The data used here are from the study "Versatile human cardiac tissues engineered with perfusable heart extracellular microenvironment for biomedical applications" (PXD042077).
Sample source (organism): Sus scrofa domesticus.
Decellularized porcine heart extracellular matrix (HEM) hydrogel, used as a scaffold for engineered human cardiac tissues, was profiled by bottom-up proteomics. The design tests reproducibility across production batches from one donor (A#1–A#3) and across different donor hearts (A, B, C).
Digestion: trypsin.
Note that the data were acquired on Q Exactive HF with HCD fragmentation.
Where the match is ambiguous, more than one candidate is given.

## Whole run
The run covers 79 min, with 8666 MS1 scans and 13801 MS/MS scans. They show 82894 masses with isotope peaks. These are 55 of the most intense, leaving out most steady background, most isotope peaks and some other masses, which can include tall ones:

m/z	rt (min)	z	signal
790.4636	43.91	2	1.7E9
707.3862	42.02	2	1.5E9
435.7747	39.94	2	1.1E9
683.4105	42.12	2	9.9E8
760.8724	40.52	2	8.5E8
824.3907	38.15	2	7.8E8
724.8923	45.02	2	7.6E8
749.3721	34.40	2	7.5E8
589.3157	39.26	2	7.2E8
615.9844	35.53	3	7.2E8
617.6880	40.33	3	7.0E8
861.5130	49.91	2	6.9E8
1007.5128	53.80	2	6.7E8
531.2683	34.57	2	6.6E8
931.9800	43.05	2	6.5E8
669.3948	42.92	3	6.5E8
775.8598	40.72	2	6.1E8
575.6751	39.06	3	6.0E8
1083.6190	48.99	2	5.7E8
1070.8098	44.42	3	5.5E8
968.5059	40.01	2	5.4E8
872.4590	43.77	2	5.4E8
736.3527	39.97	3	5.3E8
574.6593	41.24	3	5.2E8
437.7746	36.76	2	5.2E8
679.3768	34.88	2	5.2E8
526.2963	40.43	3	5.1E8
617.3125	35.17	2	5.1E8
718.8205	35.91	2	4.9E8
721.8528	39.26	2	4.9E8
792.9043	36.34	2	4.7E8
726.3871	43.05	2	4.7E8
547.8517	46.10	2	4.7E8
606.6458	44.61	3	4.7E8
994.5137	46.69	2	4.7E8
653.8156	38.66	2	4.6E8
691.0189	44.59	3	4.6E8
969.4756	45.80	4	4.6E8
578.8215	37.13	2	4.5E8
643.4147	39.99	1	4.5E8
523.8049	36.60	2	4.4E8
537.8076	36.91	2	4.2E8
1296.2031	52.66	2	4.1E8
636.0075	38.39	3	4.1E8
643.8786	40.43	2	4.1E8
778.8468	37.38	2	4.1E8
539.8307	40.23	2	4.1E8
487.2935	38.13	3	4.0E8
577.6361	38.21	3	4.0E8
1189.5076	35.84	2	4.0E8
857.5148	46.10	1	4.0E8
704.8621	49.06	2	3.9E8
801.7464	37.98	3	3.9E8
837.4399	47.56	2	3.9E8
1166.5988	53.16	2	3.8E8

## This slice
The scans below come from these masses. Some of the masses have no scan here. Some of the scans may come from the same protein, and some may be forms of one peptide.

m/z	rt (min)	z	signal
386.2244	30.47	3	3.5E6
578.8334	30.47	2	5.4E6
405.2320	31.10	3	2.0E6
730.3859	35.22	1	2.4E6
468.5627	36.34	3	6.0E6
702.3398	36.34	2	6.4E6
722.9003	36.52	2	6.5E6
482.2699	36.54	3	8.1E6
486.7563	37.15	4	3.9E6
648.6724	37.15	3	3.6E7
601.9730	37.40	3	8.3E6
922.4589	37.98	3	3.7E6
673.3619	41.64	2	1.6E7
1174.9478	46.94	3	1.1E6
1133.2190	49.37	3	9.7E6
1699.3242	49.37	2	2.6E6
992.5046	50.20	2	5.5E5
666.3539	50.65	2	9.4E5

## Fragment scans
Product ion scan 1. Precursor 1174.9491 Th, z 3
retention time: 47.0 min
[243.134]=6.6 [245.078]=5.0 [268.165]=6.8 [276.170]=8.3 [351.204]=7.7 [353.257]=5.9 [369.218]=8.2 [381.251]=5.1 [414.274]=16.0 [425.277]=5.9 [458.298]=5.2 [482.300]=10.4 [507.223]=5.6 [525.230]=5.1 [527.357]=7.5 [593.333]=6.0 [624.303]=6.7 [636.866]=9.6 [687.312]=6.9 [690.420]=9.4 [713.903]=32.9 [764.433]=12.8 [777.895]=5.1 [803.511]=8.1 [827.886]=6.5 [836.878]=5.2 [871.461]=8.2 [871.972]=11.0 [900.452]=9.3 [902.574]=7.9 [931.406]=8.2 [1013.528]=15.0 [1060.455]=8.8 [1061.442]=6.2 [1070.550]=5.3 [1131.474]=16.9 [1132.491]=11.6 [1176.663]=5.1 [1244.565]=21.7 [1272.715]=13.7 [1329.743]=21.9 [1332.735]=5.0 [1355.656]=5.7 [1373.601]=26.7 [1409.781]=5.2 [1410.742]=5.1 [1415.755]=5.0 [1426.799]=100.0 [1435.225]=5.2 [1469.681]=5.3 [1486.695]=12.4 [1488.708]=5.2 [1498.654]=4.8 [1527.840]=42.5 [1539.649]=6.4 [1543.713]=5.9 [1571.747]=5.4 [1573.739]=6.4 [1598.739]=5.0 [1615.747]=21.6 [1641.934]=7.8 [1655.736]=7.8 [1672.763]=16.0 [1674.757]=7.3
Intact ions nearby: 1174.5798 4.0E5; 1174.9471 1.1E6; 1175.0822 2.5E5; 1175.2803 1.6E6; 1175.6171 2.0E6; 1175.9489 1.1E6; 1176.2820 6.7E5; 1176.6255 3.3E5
Peptide: KLDDQSEDEALELEGPLITPGPGTDVLYIGPLK
Estimated confidence: 99%
Protein: FERM domain containing kindlin 2 (FERMT2, A0A8D0MDH7)
Fragment annotation: 414.27 -> y4 | 527.36 -> y5 | 690.42 -> y6 | 803.51 -> y7 | 902.57 -> y8 | 1272.72 -> y12 | 636.87 -> y12++ | 1329.74 -> y13 | 1426.80 -> y14 | 713.90 -> y14++ | 1527.84 -> y15 | 764.43 -> y15++ | 931.41 -> b8 | 1060.46 -> b9 | 1131.47 -> b10 | 1244.57 -> b11 | 1373.60 -> b12 | 687.31 -> b12++ | 1486.70 -> b13 | 1615.75 -> b14 | 1672.76 -> b15 | 836.88 -> b15++ | 1409.78 -> y14-NH3 | 1469.68 -> b13-NH3 | 1598.74 -> b14-NH3 | 1655.74 -> b15-NH3 | 827.89 -> b15-H2O++ | 243.13 -> int. LE | 245.08 -> int. ED | 268.17 -> int. GPL | 381.25 -> int. GPLI | 425.28 -> int. PLIT | 525.23 -> int. PGPGTD

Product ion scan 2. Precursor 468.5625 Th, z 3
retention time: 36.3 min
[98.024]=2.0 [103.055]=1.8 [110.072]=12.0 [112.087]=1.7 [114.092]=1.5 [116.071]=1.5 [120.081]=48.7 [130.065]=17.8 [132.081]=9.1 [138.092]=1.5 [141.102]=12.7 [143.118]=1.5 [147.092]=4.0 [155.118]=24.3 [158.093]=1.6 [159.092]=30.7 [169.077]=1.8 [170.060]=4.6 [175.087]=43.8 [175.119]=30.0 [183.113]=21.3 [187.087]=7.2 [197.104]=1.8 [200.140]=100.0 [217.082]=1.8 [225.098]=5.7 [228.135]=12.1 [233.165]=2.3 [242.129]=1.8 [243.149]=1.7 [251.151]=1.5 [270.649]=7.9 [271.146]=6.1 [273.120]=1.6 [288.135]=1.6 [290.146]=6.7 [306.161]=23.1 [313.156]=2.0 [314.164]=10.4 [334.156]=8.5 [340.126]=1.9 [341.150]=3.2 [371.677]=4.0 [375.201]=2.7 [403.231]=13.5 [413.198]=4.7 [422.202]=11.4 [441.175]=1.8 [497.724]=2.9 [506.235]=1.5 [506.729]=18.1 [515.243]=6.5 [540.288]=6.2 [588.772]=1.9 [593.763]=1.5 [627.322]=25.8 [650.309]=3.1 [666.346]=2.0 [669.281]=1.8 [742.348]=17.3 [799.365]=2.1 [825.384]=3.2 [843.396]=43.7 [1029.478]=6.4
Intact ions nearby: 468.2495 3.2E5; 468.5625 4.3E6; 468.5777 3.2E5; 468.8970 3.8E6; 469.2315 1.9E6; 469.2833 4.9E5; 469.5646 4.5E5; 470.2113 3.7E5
Peptide: NIFWTDSHLDR
Estimated confidence: 99%
Protein: Nidogen-1 (A0A8D0Z7S0)
Fragment annotation: 175.12 -> y1 | 290.15 -> y2 | 403.23 -> y3 | 540.29 -> y4 | 270.65 -> y4++ | 627.32 -> y5 | 314.16 -> y5++ | 742.35 -> y6 | 371.68 -> y6++ | 843.40 -> y7 | 422.20 -> y7++ | 1029.48 -> y8 | 515.24 -> y8++ | 588.77 -> y9++ | 228.14 -> b2 | 375.20 -> b3 | 158.09 -> y1-NH3 | 273.12 -> y2-NH3 | 825.38 -> y7-H2O | 413.20 -> y7-H2O++ | 506.24 -> y8-H2O++ | 506.73 -> y8-NH3++ | 200.14 -> a2 | 197.10 -> int. SH-CO | 217.08 -> int. TD | 225.10 -> int. SH | 251.15 -> int. HL | 288.14 -> int. WT | 306.16 -> int. FW-CO | 334.16 -> int. FW | 340.13 -> int. DSH | 441.18 -> int. TDSH | 110.07 -> H immonium | 112.09 -> R-NH3 immonium | 120.08 -> F immonium | 159.09 -> W immonium

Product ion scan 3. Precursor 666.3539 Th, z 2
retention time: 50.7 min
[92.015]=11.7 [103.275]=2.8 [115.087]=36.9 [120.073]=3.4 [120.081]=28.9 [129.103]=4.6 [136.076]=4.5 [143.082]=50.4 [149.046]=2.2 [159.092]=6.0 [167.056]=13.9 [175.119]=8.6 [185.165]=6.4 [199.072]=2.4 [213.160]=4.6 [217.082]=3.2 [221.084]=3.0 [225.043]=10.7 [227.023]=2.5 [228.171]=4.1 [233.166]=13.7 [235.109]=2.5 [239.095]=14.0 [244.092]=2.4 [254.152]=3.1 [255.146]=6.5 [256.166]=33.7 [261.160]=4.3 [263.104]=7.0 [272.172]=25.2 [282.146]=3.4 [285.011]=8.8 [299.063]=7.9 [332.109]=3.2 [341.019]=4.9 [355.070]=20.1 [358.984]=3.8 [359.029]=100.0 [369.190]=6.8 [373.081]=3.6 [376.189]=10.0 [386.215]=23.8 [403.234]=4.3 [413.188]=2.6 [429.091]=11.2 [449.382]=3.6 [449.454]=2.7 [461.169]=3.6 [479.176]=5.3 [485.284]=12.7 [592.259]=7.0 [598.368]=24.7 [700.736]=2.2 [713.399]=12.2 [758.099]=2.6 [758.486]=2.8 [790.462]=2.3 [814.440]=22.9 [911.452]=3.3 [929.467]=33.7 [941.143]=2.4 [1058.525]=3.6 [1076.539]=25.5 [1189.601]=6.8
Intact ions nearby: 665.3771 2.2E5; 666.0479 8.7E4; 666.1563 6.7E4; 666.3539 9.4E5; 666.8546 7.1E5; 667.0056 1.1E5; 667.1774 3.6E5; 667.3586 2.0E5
Peptide: (carb)-VLFDTDLVNPR
Estimated confidence: 85%
Protein: Nidogen-1 (A0A8D0Z7S0)
Fragment annotation: 175.12 -> y1 | 272.17 -> y2 | 386.22 -> y3 | 485.28 -> y4 | 598.37 -> y5 | 713.40 -> y6 | 814.44 -> y7 | 929.47 -> y8 | 1076.54 -> y9 | 143.08 -> b1 | 256.17 -> b2 | 403.23 -> b3 | 255.15 -> y2-NH3 | 369.19 -> y3-NH3 | 911.45 -> y8-H2O | 1058.53 -> y9-H2O | 115.09 -> a1 | 228.17 -> a2 | 185.17 -> int. LV-CO | 199.07 -> int. DT-H2O | 213.16 -> int. LV | 217.08 -> int. DT | 233.17 -> int. LF-CO | 235.11 -> int. FD-CO | 261.16 -> int. LF | 263.10 -> int. FD | 332.11 -> int. DTD | 376.19 -> int. LFD | 479.18 -> int. FDTD | 120.08 -> F immonium

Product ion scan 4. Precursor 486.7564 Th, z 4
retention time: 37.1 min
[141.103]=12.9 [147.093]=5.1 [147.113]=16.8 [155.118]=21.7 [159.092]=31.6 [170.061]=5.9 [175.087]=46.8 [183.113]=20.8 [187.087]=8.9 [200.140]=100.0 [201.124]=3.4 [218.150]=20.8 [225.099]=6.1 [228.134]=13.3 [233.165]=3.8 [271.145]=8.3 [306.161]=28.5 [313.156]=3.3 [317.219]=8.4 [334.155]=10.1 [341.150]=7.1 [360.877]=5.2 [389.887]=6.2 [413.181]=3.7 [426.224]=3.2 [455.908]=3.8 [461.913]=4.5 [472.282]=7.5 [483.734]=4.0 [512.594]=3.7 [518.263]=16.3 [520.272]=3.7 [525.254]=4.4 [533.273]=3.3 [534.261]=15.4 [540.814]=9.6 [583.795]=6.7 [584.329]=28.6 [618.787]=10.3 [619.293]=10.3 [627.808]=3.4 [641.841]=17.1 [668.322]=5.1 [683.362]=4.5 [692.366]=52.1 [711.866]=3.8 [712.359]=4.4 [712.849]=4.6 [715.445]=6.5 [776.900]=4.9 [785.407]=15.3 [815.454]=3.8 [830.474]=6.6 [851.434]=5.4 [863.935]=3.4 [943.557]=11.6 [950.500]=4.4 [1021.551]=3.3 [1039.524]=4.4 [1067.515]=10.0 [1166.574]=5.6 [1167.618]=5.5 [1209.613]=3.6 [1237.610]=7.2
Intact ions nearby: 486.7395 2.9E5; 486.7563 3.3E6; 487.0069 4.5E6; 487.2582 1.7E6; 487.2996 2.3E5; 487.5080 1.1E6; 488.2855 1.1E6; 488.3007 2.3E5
Relative to scan 2, this peptide measures about 540.33 Da heavier. Recurring here: scan 2's b2. Moved by the same mass, divided by the ion's charge: scan 2's y1 to 715.45 (y6 here), y2 to 830.47 (y7 here), y3 to 943.56 (y8 here), y4++ to 540.81 (y9++ here), y5++ to 584.33 (y10++ here).
Peptide: NIFWTDSHLDRIEVAK
Estimated confidence: 99%
Protein: Nidogen-1 (A0A8D0Z7S0)
Fragment annotation: 147.11 -> y1 | 218.15 -> y2 | 317.22 -> y3 | 715.45 -> y6 | 830.47 -> y7 | 943.56 -> y8 | 472.28 -> y8++ | 540.81 -> y9++ | 360.88 -> y9+++ | 584.33 -> y10++ | 389.89 -> y10+++ | 641.84 -> y11++ | 692.37 -> y12++ | 461.91 -> y12+++ | 785.41 -> y13++ | 228.13 -> b2 | 863.94 -> b14++ | 201.12 -> y2-NH3 | 683.36 -> y12-H2O++ | 200.14 -> a2 | 225.10 -> int. SH | 306.16 -> int. FW-CO | 334.16 -> int. FW | 159.09 -> W immonium

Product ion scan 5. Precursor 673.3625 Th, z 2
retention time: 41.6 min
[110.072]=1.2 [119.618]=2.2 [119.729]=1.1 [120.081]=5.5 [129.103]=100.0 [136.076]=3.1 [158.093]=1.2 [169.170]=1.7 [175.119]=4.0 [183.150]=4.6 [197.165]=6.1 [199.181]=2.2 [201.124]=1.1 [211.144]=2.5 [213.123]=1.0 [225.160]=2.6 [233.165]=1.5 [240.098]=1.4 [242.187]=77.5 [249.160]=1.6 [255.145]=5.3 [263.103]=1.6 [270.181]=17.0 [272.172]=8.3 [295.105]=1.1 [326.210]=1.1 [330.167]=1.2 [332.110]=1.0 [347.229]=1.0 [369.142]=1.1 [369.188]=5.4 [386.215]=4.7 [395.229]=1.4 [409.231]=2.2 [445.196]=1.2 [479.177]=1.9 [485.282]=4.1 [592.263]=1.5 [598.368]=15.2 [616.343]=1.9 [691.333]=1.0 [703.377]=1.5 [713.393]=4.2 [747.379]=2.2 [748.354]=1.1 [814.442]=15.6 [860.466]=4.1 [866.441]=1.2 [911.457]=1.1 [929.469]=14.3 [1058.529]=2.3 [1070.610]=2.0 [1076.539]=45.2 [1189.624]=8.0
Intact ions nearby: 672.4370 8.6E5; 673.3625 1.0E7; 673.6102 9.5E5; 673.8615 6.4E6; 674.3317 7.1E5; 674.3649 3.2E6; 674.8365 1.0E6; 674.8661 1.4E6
Compared with scan 3, the neutral mass is about 14.02 Da heavier. The peaks in common include that scan's y2, y3, y4, y5, y6, y7, y8 and y9. Moved by the same mass: scan 3's b2 to 270.18.
Peptide: (cam)-VLFDTDLVNPR
Estimated confidence: 80%
Protein: Nidogen-1 (A0A8D0Z7S0), if the peptide is right
Fragment annotation: 175.12 -> y1 | 272.17 -> y2 | 386.22 -> y3 | 485.28 -> y4 | 598.37 -> y5 | 713.39 -> y6 | 814.44 -> y7 | 929.47 -> y8 | 1076.54 -> y9 | 1189.62 -> y10 | 270.18 -> b2 | 748.35 -> b6 | 158.09 -> y1-NH3 | 255.15 -> y2-NH3 | 369.19 -> y3-NH3 | 911.46 -> y8-H2O | 1058.53 -> y9-H2O | 129.10 -> a1 | 242.19 -> a2 | 263.10 -> int. FD | 330.17 -> int. TDL | 332.11 -> int. DTD | 445.20 -> int. DTDL | 479.18 -> int. FDTD | 120.08 -> F immonium

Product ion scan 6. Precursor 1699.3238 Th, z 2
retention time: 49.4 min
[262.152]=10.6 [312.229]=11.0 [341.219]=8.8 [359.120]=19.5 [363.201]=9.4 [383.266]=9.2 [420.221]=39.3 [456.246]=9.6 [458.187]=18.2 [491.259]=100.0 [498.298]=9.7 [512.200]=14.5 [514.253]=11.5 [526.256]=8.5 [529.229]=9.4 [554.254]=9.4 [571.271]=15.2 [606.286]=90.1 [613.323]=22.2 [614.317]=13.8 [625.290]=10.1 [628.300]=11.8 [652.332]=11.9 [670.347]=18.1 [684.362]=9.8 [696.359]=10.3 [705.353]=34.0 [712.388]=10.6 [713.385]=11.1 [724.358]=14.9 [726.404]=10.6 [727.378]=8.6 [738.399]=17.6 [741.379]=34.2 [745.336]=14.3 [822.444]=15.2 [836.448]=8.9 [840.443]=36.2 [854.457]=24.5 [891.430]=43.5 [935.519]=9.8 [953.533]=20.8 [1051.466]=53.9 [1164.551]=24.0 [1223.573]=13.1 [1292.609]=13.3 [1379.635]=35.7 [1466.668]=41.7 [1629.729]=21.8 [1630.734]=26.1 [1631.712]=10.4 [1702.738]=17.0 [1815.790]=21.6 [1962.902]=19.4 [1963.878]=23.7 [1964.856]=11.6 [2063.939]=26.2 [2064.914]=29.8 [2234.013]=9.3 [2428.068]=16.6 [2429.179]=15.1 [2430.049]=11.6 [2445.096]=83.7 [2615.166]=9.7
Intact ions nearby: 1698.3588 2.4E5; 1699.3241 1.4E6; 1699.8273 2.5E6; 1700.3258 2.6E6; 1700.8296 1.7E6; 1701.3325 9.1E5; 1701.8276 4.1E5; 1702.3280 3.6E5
Peptide: VLVQDDLGLPNGLTFDAYSSQLC(cam)WVDAGTSR
Estimated confidence: 99%
Protein: Nidogen-1 (A0A8D0Z7S0)
Fragment annotation: 262.15 -> y2 | 363.20 -> y3 | 420.22 -> y4 | 491.26 -> y5 | 606.29 -> y6 | 705.35 -> y7 | 891.43 -> y8 | 1051.47 -> y9 | 1164.55 -> y10 | 1292.61 -> y11 | 1379.64 -> y12 | 1466.67 -> y13 | 1629.73 -> y14 | 1815.79 -> y16 | 1962.90 -> y17 | 2063.94 -> y18 | 2234.01 -> y20 | 2445.10 -> y22 | 312.23 -> b3 | 670.35 -> b6 | 840.44 -> b8 | 953.53 -> b9 | 2428.07 -> y22-NH3 | 652.33 -> b6-H2O | 822.44 -> b8-H2O | 935.52 -> b9-H2O | 341.22 -> int. LVQ | 359.12 -> int. QDD | 456.25 -> int. LVQD | 458.19 -> int. VQDD | 1630.73 -> y14 13C

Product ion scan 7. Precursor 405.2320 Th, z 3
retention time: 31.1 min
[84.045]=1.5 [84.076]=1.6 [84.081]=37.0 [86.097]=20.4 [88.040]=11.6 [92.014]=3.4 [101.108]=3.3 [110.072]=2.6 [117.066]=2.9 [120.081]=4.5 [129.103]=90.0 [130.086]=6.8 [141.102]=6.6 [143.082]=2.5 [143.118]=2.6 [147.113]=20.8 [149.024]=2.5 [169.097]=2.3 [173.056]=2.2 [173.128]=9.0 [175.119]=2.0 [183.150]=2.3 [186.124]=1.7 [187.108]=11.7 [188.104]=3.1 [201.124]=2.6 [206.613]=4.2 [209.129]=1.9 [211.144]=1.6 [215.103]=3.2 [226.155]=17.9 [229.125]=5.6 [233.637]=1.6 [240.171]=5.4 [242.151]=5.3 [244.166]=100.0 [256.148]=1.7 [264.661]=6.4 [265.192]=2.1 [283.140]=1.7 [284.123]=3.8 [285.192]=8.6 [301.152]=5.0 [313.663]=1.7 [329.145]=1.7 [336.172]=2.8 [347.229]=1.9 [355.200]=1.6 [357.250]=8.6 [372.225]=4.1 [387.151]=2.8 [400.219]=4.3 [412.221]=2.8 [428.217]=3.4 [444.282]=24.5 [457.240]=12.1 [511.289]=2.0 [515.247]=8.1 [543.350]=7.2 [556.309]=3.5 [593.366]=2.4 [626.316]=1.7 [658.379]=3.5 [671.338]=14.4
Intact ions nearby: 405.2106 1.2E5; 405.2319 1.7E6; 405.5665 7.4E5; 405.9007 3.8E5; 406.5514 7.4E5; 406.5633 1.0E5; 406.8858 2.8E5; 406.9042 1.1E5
Peptide: (cam)-VKGDVDVSLPK
Estimated confidence: 70%
Protein: AHNAK nucleoprotein (AHNAK, A0ABB5UP96), if the peptide is right
Fragment annotation: 147.11 -> y1 | 244.17 -> y2 | 357.25 -> y3 | 444.28 -> y4 | 543.35 -> y5 | 658.38 -> y6 | 285.19 -> b2 | 457.24 -> b4 | 229.13 -> b4++ | 556.31 -> b5 | 671.34 -> b6 | 336.17 -> b6++ | 130.09 -> y1-NH3 | 226.16 -> y2-H2O | 129.10 -> a1 | 169.10 -> int. VS-H2O | 173.06 -> int. GD | 173.13 -> int. SL-CO | 183.15 -> int. LP-CO | 186.12 -> int. KG | 187.11 -> int. VS | 201.12 -> int. SL | 211.14 -> int. LP | 215.10 -> int. DV | 301.15 -> int. KGD | 387.15 -> int. GDVD | 400.22 -> int. KGDV | 84.08 -> K-NH3 immonium | 86.10 -> L/I immonium | 88.04 -> D immonium | 101.11 -> K immonium

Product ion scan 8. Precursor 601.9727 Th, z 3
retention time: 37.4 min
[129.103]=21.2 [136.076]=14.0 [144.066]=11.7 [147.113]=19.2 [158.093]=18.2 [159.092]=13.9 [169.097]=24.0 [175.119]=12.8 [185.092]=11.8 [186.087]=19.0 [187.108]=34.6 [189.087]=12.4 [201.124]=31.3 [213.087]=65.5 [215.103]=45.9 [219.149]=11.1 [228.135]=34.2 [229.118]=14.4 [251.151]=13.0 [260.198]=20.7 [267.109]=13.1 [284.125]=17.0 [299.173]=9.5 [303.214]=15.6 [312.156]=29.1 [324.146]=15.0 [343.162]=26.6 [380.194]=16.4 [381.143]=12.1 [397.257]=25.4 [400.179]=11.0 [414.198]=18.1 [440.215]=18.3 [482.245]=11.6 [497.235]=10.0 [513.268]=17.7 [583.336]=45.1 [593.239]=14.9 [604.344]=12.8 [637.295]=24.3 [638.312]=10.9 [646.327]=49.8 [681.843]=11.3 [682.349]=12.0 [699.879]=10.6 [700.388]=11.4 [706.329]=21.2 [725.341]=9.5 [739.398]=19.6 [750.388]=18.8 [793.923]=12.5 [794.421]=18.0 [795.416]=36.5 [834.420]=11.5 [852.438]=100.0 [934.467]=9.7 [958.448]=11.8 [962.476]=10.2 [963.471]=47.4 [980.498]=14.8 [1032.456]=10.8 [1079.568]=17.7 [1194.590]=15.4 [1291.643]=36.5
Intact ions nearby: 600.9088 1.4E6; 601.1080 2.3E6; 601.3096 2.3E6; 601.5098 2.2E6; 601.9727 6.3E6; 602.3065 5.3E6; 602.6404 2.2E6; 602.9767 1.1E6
Peptide: VDINAPDVQGPDWHLK
Estimated confidence: 99%
Protein: AHNAK nucleoprotein (AHNAK, A0ABB5UP96)
Fragment annotation: 147.11 -> y1 | 260.20 -> y2 | 397.26 -> y3 | 583.34 -> y4 | 795.42 -> y6 | 852.44 -> y7 | 980.50 -> y8 | 1079.57 -> y9 | 1194.59 -> y10 | 1291.64 -> y11 | 646.33 -> y11++ | 681.84 -> y12++ | 215.10 -> b2 | 513.27 -> b5 | 725.34 -> b7 | 129.10 -> y1-H2O | 834.42 -> y7-H2O | 963.47 -> y8-NH3 | 934.47 -> b9-H2O | 187.11 -> a2 | 158.09 -> int. NA-CO | 169.10 -> int. AP | 185.09 -> int. PD-CO | 186.09 -> int. NA | 201.12 -> int. DI-CO | 213.09 -> int. PD | 228.14 -> int. IN | 229.12 -> int. DI | 251.15 -> int. HL | 284.13 -> int. APD | 299.17 -> int. INA | 312.16 -> int. PDV | 324.15 -> int. WH | 343.16 -> int. DIN | 414.20 -> int. DINA | 440.22 -> int. PDVQ | 497.24 -> int. PDVQG | 159.09 -> W immonium | 682.35 -> y12++ 13C

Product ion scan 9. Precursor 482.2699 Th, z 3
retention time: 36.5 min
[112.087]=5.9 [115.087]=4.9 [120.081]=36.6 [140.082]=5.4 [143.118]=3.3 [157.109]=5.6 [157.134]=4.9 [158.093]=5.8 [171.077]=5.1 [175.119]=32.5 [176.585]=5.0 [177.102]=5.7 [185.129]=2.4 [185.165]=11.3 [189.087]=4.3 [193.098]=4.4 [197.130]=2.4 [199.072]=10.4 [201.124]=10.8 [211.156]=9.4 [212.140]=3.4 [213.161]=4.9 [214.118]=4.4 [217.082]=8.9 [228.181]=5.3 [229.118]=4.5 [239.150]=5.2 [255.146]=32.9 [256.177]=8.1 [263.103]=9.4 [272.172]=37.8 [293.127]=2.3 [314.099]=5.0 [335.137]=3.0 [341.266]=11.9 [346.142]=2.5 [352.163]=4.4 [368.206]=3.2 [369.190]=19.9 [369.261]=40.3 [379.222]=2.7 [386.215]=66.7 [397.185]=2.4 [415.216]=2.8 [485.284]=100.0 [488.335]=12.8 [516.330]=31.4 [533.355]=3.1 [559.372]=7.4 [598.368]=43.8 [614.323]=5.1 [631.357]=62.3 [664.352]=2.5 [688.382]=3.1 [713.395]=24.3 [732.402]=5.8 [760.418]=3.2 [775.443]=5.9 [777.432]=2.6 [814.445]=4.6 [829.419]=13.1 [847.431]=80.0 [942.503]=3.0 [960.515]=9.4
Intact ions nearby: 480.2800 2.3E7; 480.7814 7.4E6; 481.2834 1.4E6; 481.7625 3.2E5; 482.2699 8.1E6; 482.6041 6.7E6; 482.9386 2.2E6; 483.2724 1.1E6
Relative to scan 3, the neutral mass is about 113.09 Da heavier. The peaks in common include scan 3's y1, y2, y3, y4, y5, y6 and y7. Moved by the same mass: scan 3's b1 to 256.18 (b2 here), b2 to 369.26 (b3 here), b3 to 516.33 (b4 here).
Peptide: RVLFDTDLVNPR
Estimated confidence: 99%
Protein: Nidogen-1 (A0A8D0Z7S0)
Fragment annotation: 175.12 -> y1 | 272.17 -> y2 | 386.22 -> y3 | 485.28 -> y4 | 598.37 -> y5 | 713.40 -> y6 | 814.45 -> y7 | 256.18 -> b2 | 369.26 -> b3 | 516.33 -> b4 | 631.36 -> b5 | 732.40 -> b6 | 847.43 -> b7 | 960.52 -> b8 | 157.11 -> y1-H2O | 158.09 -> y1-NH3 | 255.15 -> y2-NH3 | 368.21 -> y3-H2O | 369.19 -> y3-NH3 | 239.15 -> b2-NH3 | 829.42 -> b7-H2O | 415.22 -> b7-H2O++ | 942.50 -> b8-H2O | 228.18 -> a2 | 341.27 -> a3 | 488.34 -> a4 | 185.17 -> int. VL-CO | 189.09 -> int. DT-CO | 199.07 -> int. DT-H2O | 201.12 -> int. DL-CO | 213.16 -> int. VL | 214.12 -> int. VN | 217.08 -> int. DT | 229.12 -> int. DL | 263.10 -> int. FD | 112.09 -> R-NH3 immonium | 120.08 -> F immonium

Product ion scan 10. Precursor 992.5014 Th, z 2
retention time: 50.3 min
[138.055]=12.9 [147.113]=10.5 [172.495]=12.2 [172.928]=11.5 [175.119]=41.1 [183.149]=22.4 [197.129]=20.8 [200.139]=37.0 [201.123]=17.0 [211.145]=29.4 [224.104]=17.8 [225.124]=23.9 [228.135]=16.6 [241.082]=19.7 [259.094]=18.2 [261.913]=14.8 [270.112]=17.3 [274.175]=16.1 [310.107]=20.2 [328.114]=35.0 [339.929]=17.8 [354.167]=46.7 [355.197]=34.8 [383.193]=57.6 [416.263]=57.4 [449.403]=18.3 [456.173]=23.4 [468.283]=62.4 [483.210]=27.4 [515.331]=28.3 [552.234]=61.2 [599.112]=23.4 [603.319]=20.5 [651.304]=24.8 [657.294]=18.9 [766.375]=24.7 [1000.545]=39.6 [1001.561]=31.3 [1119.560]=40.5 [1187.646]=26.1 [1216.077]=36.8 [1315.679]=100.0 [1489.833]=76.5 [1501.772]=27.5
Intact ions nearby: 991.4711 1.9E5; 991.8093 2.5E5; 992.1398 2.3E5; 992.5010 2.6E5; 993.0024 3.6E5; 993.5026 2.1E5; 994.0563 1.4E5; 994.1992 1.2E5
Peptide: (pyro)-QLEESVDSLNEELVQLR
Estimated confidence: 99%
Protein: Kinesin-like protein (KIF5B, F1RWC5)
Fragment annotation: 175.12 -> y1 | 416.26 -> y3 | 515.33 -> y4 | 1000.55 -> y8 | 1315.68 -> y11 | 1501.77 -> y13 | 225.12 -> b2 | 354.17 -> b3 | 483.21 -> b4 | 552.23 -> b5-H2O | 651.30 -> b6-H2O | 197.13 -> a2

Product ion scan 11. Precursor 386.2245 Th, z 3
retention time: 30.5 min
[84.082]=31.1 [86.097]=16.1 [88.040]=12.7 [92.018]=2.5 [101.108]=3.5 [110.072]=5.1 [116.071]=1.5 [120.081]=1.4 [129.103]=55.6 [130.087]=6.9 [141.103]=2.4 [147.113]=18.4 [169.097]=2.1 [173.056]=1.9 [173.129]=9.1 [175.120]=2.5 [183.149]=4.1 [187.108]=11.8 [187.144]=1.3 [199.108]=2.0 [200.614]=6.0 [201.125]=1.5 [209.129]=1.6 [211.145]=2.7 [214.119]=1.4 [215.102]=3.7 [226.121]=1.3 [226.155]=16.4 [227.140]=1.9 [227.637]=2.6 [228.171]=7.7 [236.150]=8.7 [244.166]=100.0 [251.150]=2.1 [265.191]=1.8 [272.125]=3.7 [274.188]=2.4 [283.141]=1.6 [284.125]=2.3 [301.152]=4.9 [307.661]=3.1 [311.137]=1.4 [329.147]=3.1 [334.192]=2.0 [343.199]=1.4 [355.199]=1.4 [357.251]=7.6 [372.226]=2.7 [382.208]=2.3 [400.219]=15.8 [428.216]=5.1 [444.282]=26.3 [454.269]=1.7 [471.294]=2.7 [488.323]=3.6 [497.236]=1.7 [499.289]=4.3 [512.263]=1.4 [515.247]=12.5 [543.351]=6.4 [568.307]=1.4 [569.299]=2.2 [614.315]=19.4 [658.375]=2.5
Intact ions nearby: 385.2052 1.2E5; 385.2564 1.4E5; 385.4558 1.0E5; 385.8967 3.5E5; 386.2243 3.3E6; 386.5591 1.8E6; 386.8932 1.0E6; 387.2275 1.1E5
Peptide: VKGDVDVSLPK
Estimated confidence: 99%
Protein: AHNAK nucleoprotein (AHNAK, A0ABB5UP96)
Fragment annotation: 147.11 -> y1 | 244.17 -> y2 | 357.25 -> y3 | 444.28 -> y4 | 543.35 -> y5 | 658.38 -> y6 | 228.17 -> b2 | 400.22 -> b4 | 200.61 -> b4++ | 499.29 -> b5 | 614.32 -> b6 | 307.66 -> b6++ | 129.10 -> y1-H2O | 130.09 -> y1-NH3 | 226.16 -> y2-H2O | 227.14 -> y2-NH3 | 211.15 -> b2-NH3 | 382.21 -> b4-H2O | 372.23 -> a4 | 471.29 -> a5 | 169.10 -> int. VS-H2O | 173.06 -> int. GD | 173.13 -> int. SL-CO | 187.11 -> int. VS | 201.13 -> int. SL | 215.10 -> int. DV | 272.13 -> int. GDV | 301.15 -> int. KGD | 84.08 -> K-NH3 immonium | 86.10 -> L/I immonium | 88.04 -> D immonium | 101.11 -> K immonium

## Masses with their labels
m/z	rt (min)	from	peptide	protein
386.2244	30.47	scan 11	VKGDVDVSLPK	AHNAK
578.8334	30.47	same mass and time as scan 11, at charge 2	VKGDVDVSLPK	AHNAK
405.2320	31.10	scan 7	(cam)-VKGDVDVSLPK (uncertain)	AHNAK, if the peptide is right
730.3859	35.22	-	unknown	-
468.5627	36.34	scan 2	NIFWTDSHLDR	Nidogen-1 (A0A8D0Z7S0)
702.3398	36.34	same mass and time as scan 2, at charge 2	NIFWTDSHLDR	Nidogen-1 (A0A8D0Z7S0)
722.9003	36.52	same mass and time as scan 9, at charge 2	RVLFDTDLVNPR	Nidogen-1 (A0A8D0Z7S0)
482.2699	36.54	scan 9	RVLFDTDLVNPR	Nidogen-1 (A0A8D0Z7S0)
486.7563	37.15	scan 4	NIFWTDSHLDRIEVAK	Nidogen-1 (A0A8D0Z7S0)
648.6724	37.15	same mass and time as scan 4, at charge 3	NIFWTDSHLDRIEVAK	Nidogen-1 (A0A8D0Z7S0)
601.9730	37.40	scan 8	VDINAPDVQGPDWHLK	AHNAK
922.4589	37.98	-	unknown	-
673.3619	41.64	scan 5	(cam)-VLFDTDLVNPR (uncertain)	Nidogen-1 (A0A8D0Z7S0), if the peptide is right
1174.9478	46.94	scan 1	KLDDQSEDEALELEGPLITPGPGTDVLYIGPLK	FERMT2
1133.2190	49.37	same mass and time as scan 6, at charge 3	VLVQDDLGLPNGLTFDAYSSQLC(cam)WVDAGTSR	Nidogen-1 (A0A8D0Z7S0)
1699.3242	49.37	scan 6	VLVQDDLGLPNGLTFDAYSSQLC(cam)WVDAGTSR	Nidogen-1 (A0A8D0Z7S0)
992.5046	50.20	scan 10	(pyro)-QLEESVDSLNEELVQLR	KIF5B
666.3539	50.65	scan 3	(carb)-VLFDTDLVNPR	Nidogen-1 (A0A8D0Z7S0)

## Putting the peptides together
- Scans 2, 3, 4, 6 and 9: 5 peptides of Nidogen-1 (A0A8D0Z7S0). These scans cover residues 1028-1043, 1050-1061 and 1096-1126 of its 1241 residues. Scan 5 may belong here too.
- Scans 8 and 11: 2 peptides of AHNAK nucleoprotein (AHNAK, A0ABB5UP96). These scans cover residues 1464-1474 and 2612-2627 of its 6127 residues. Scan 7 may belong here too.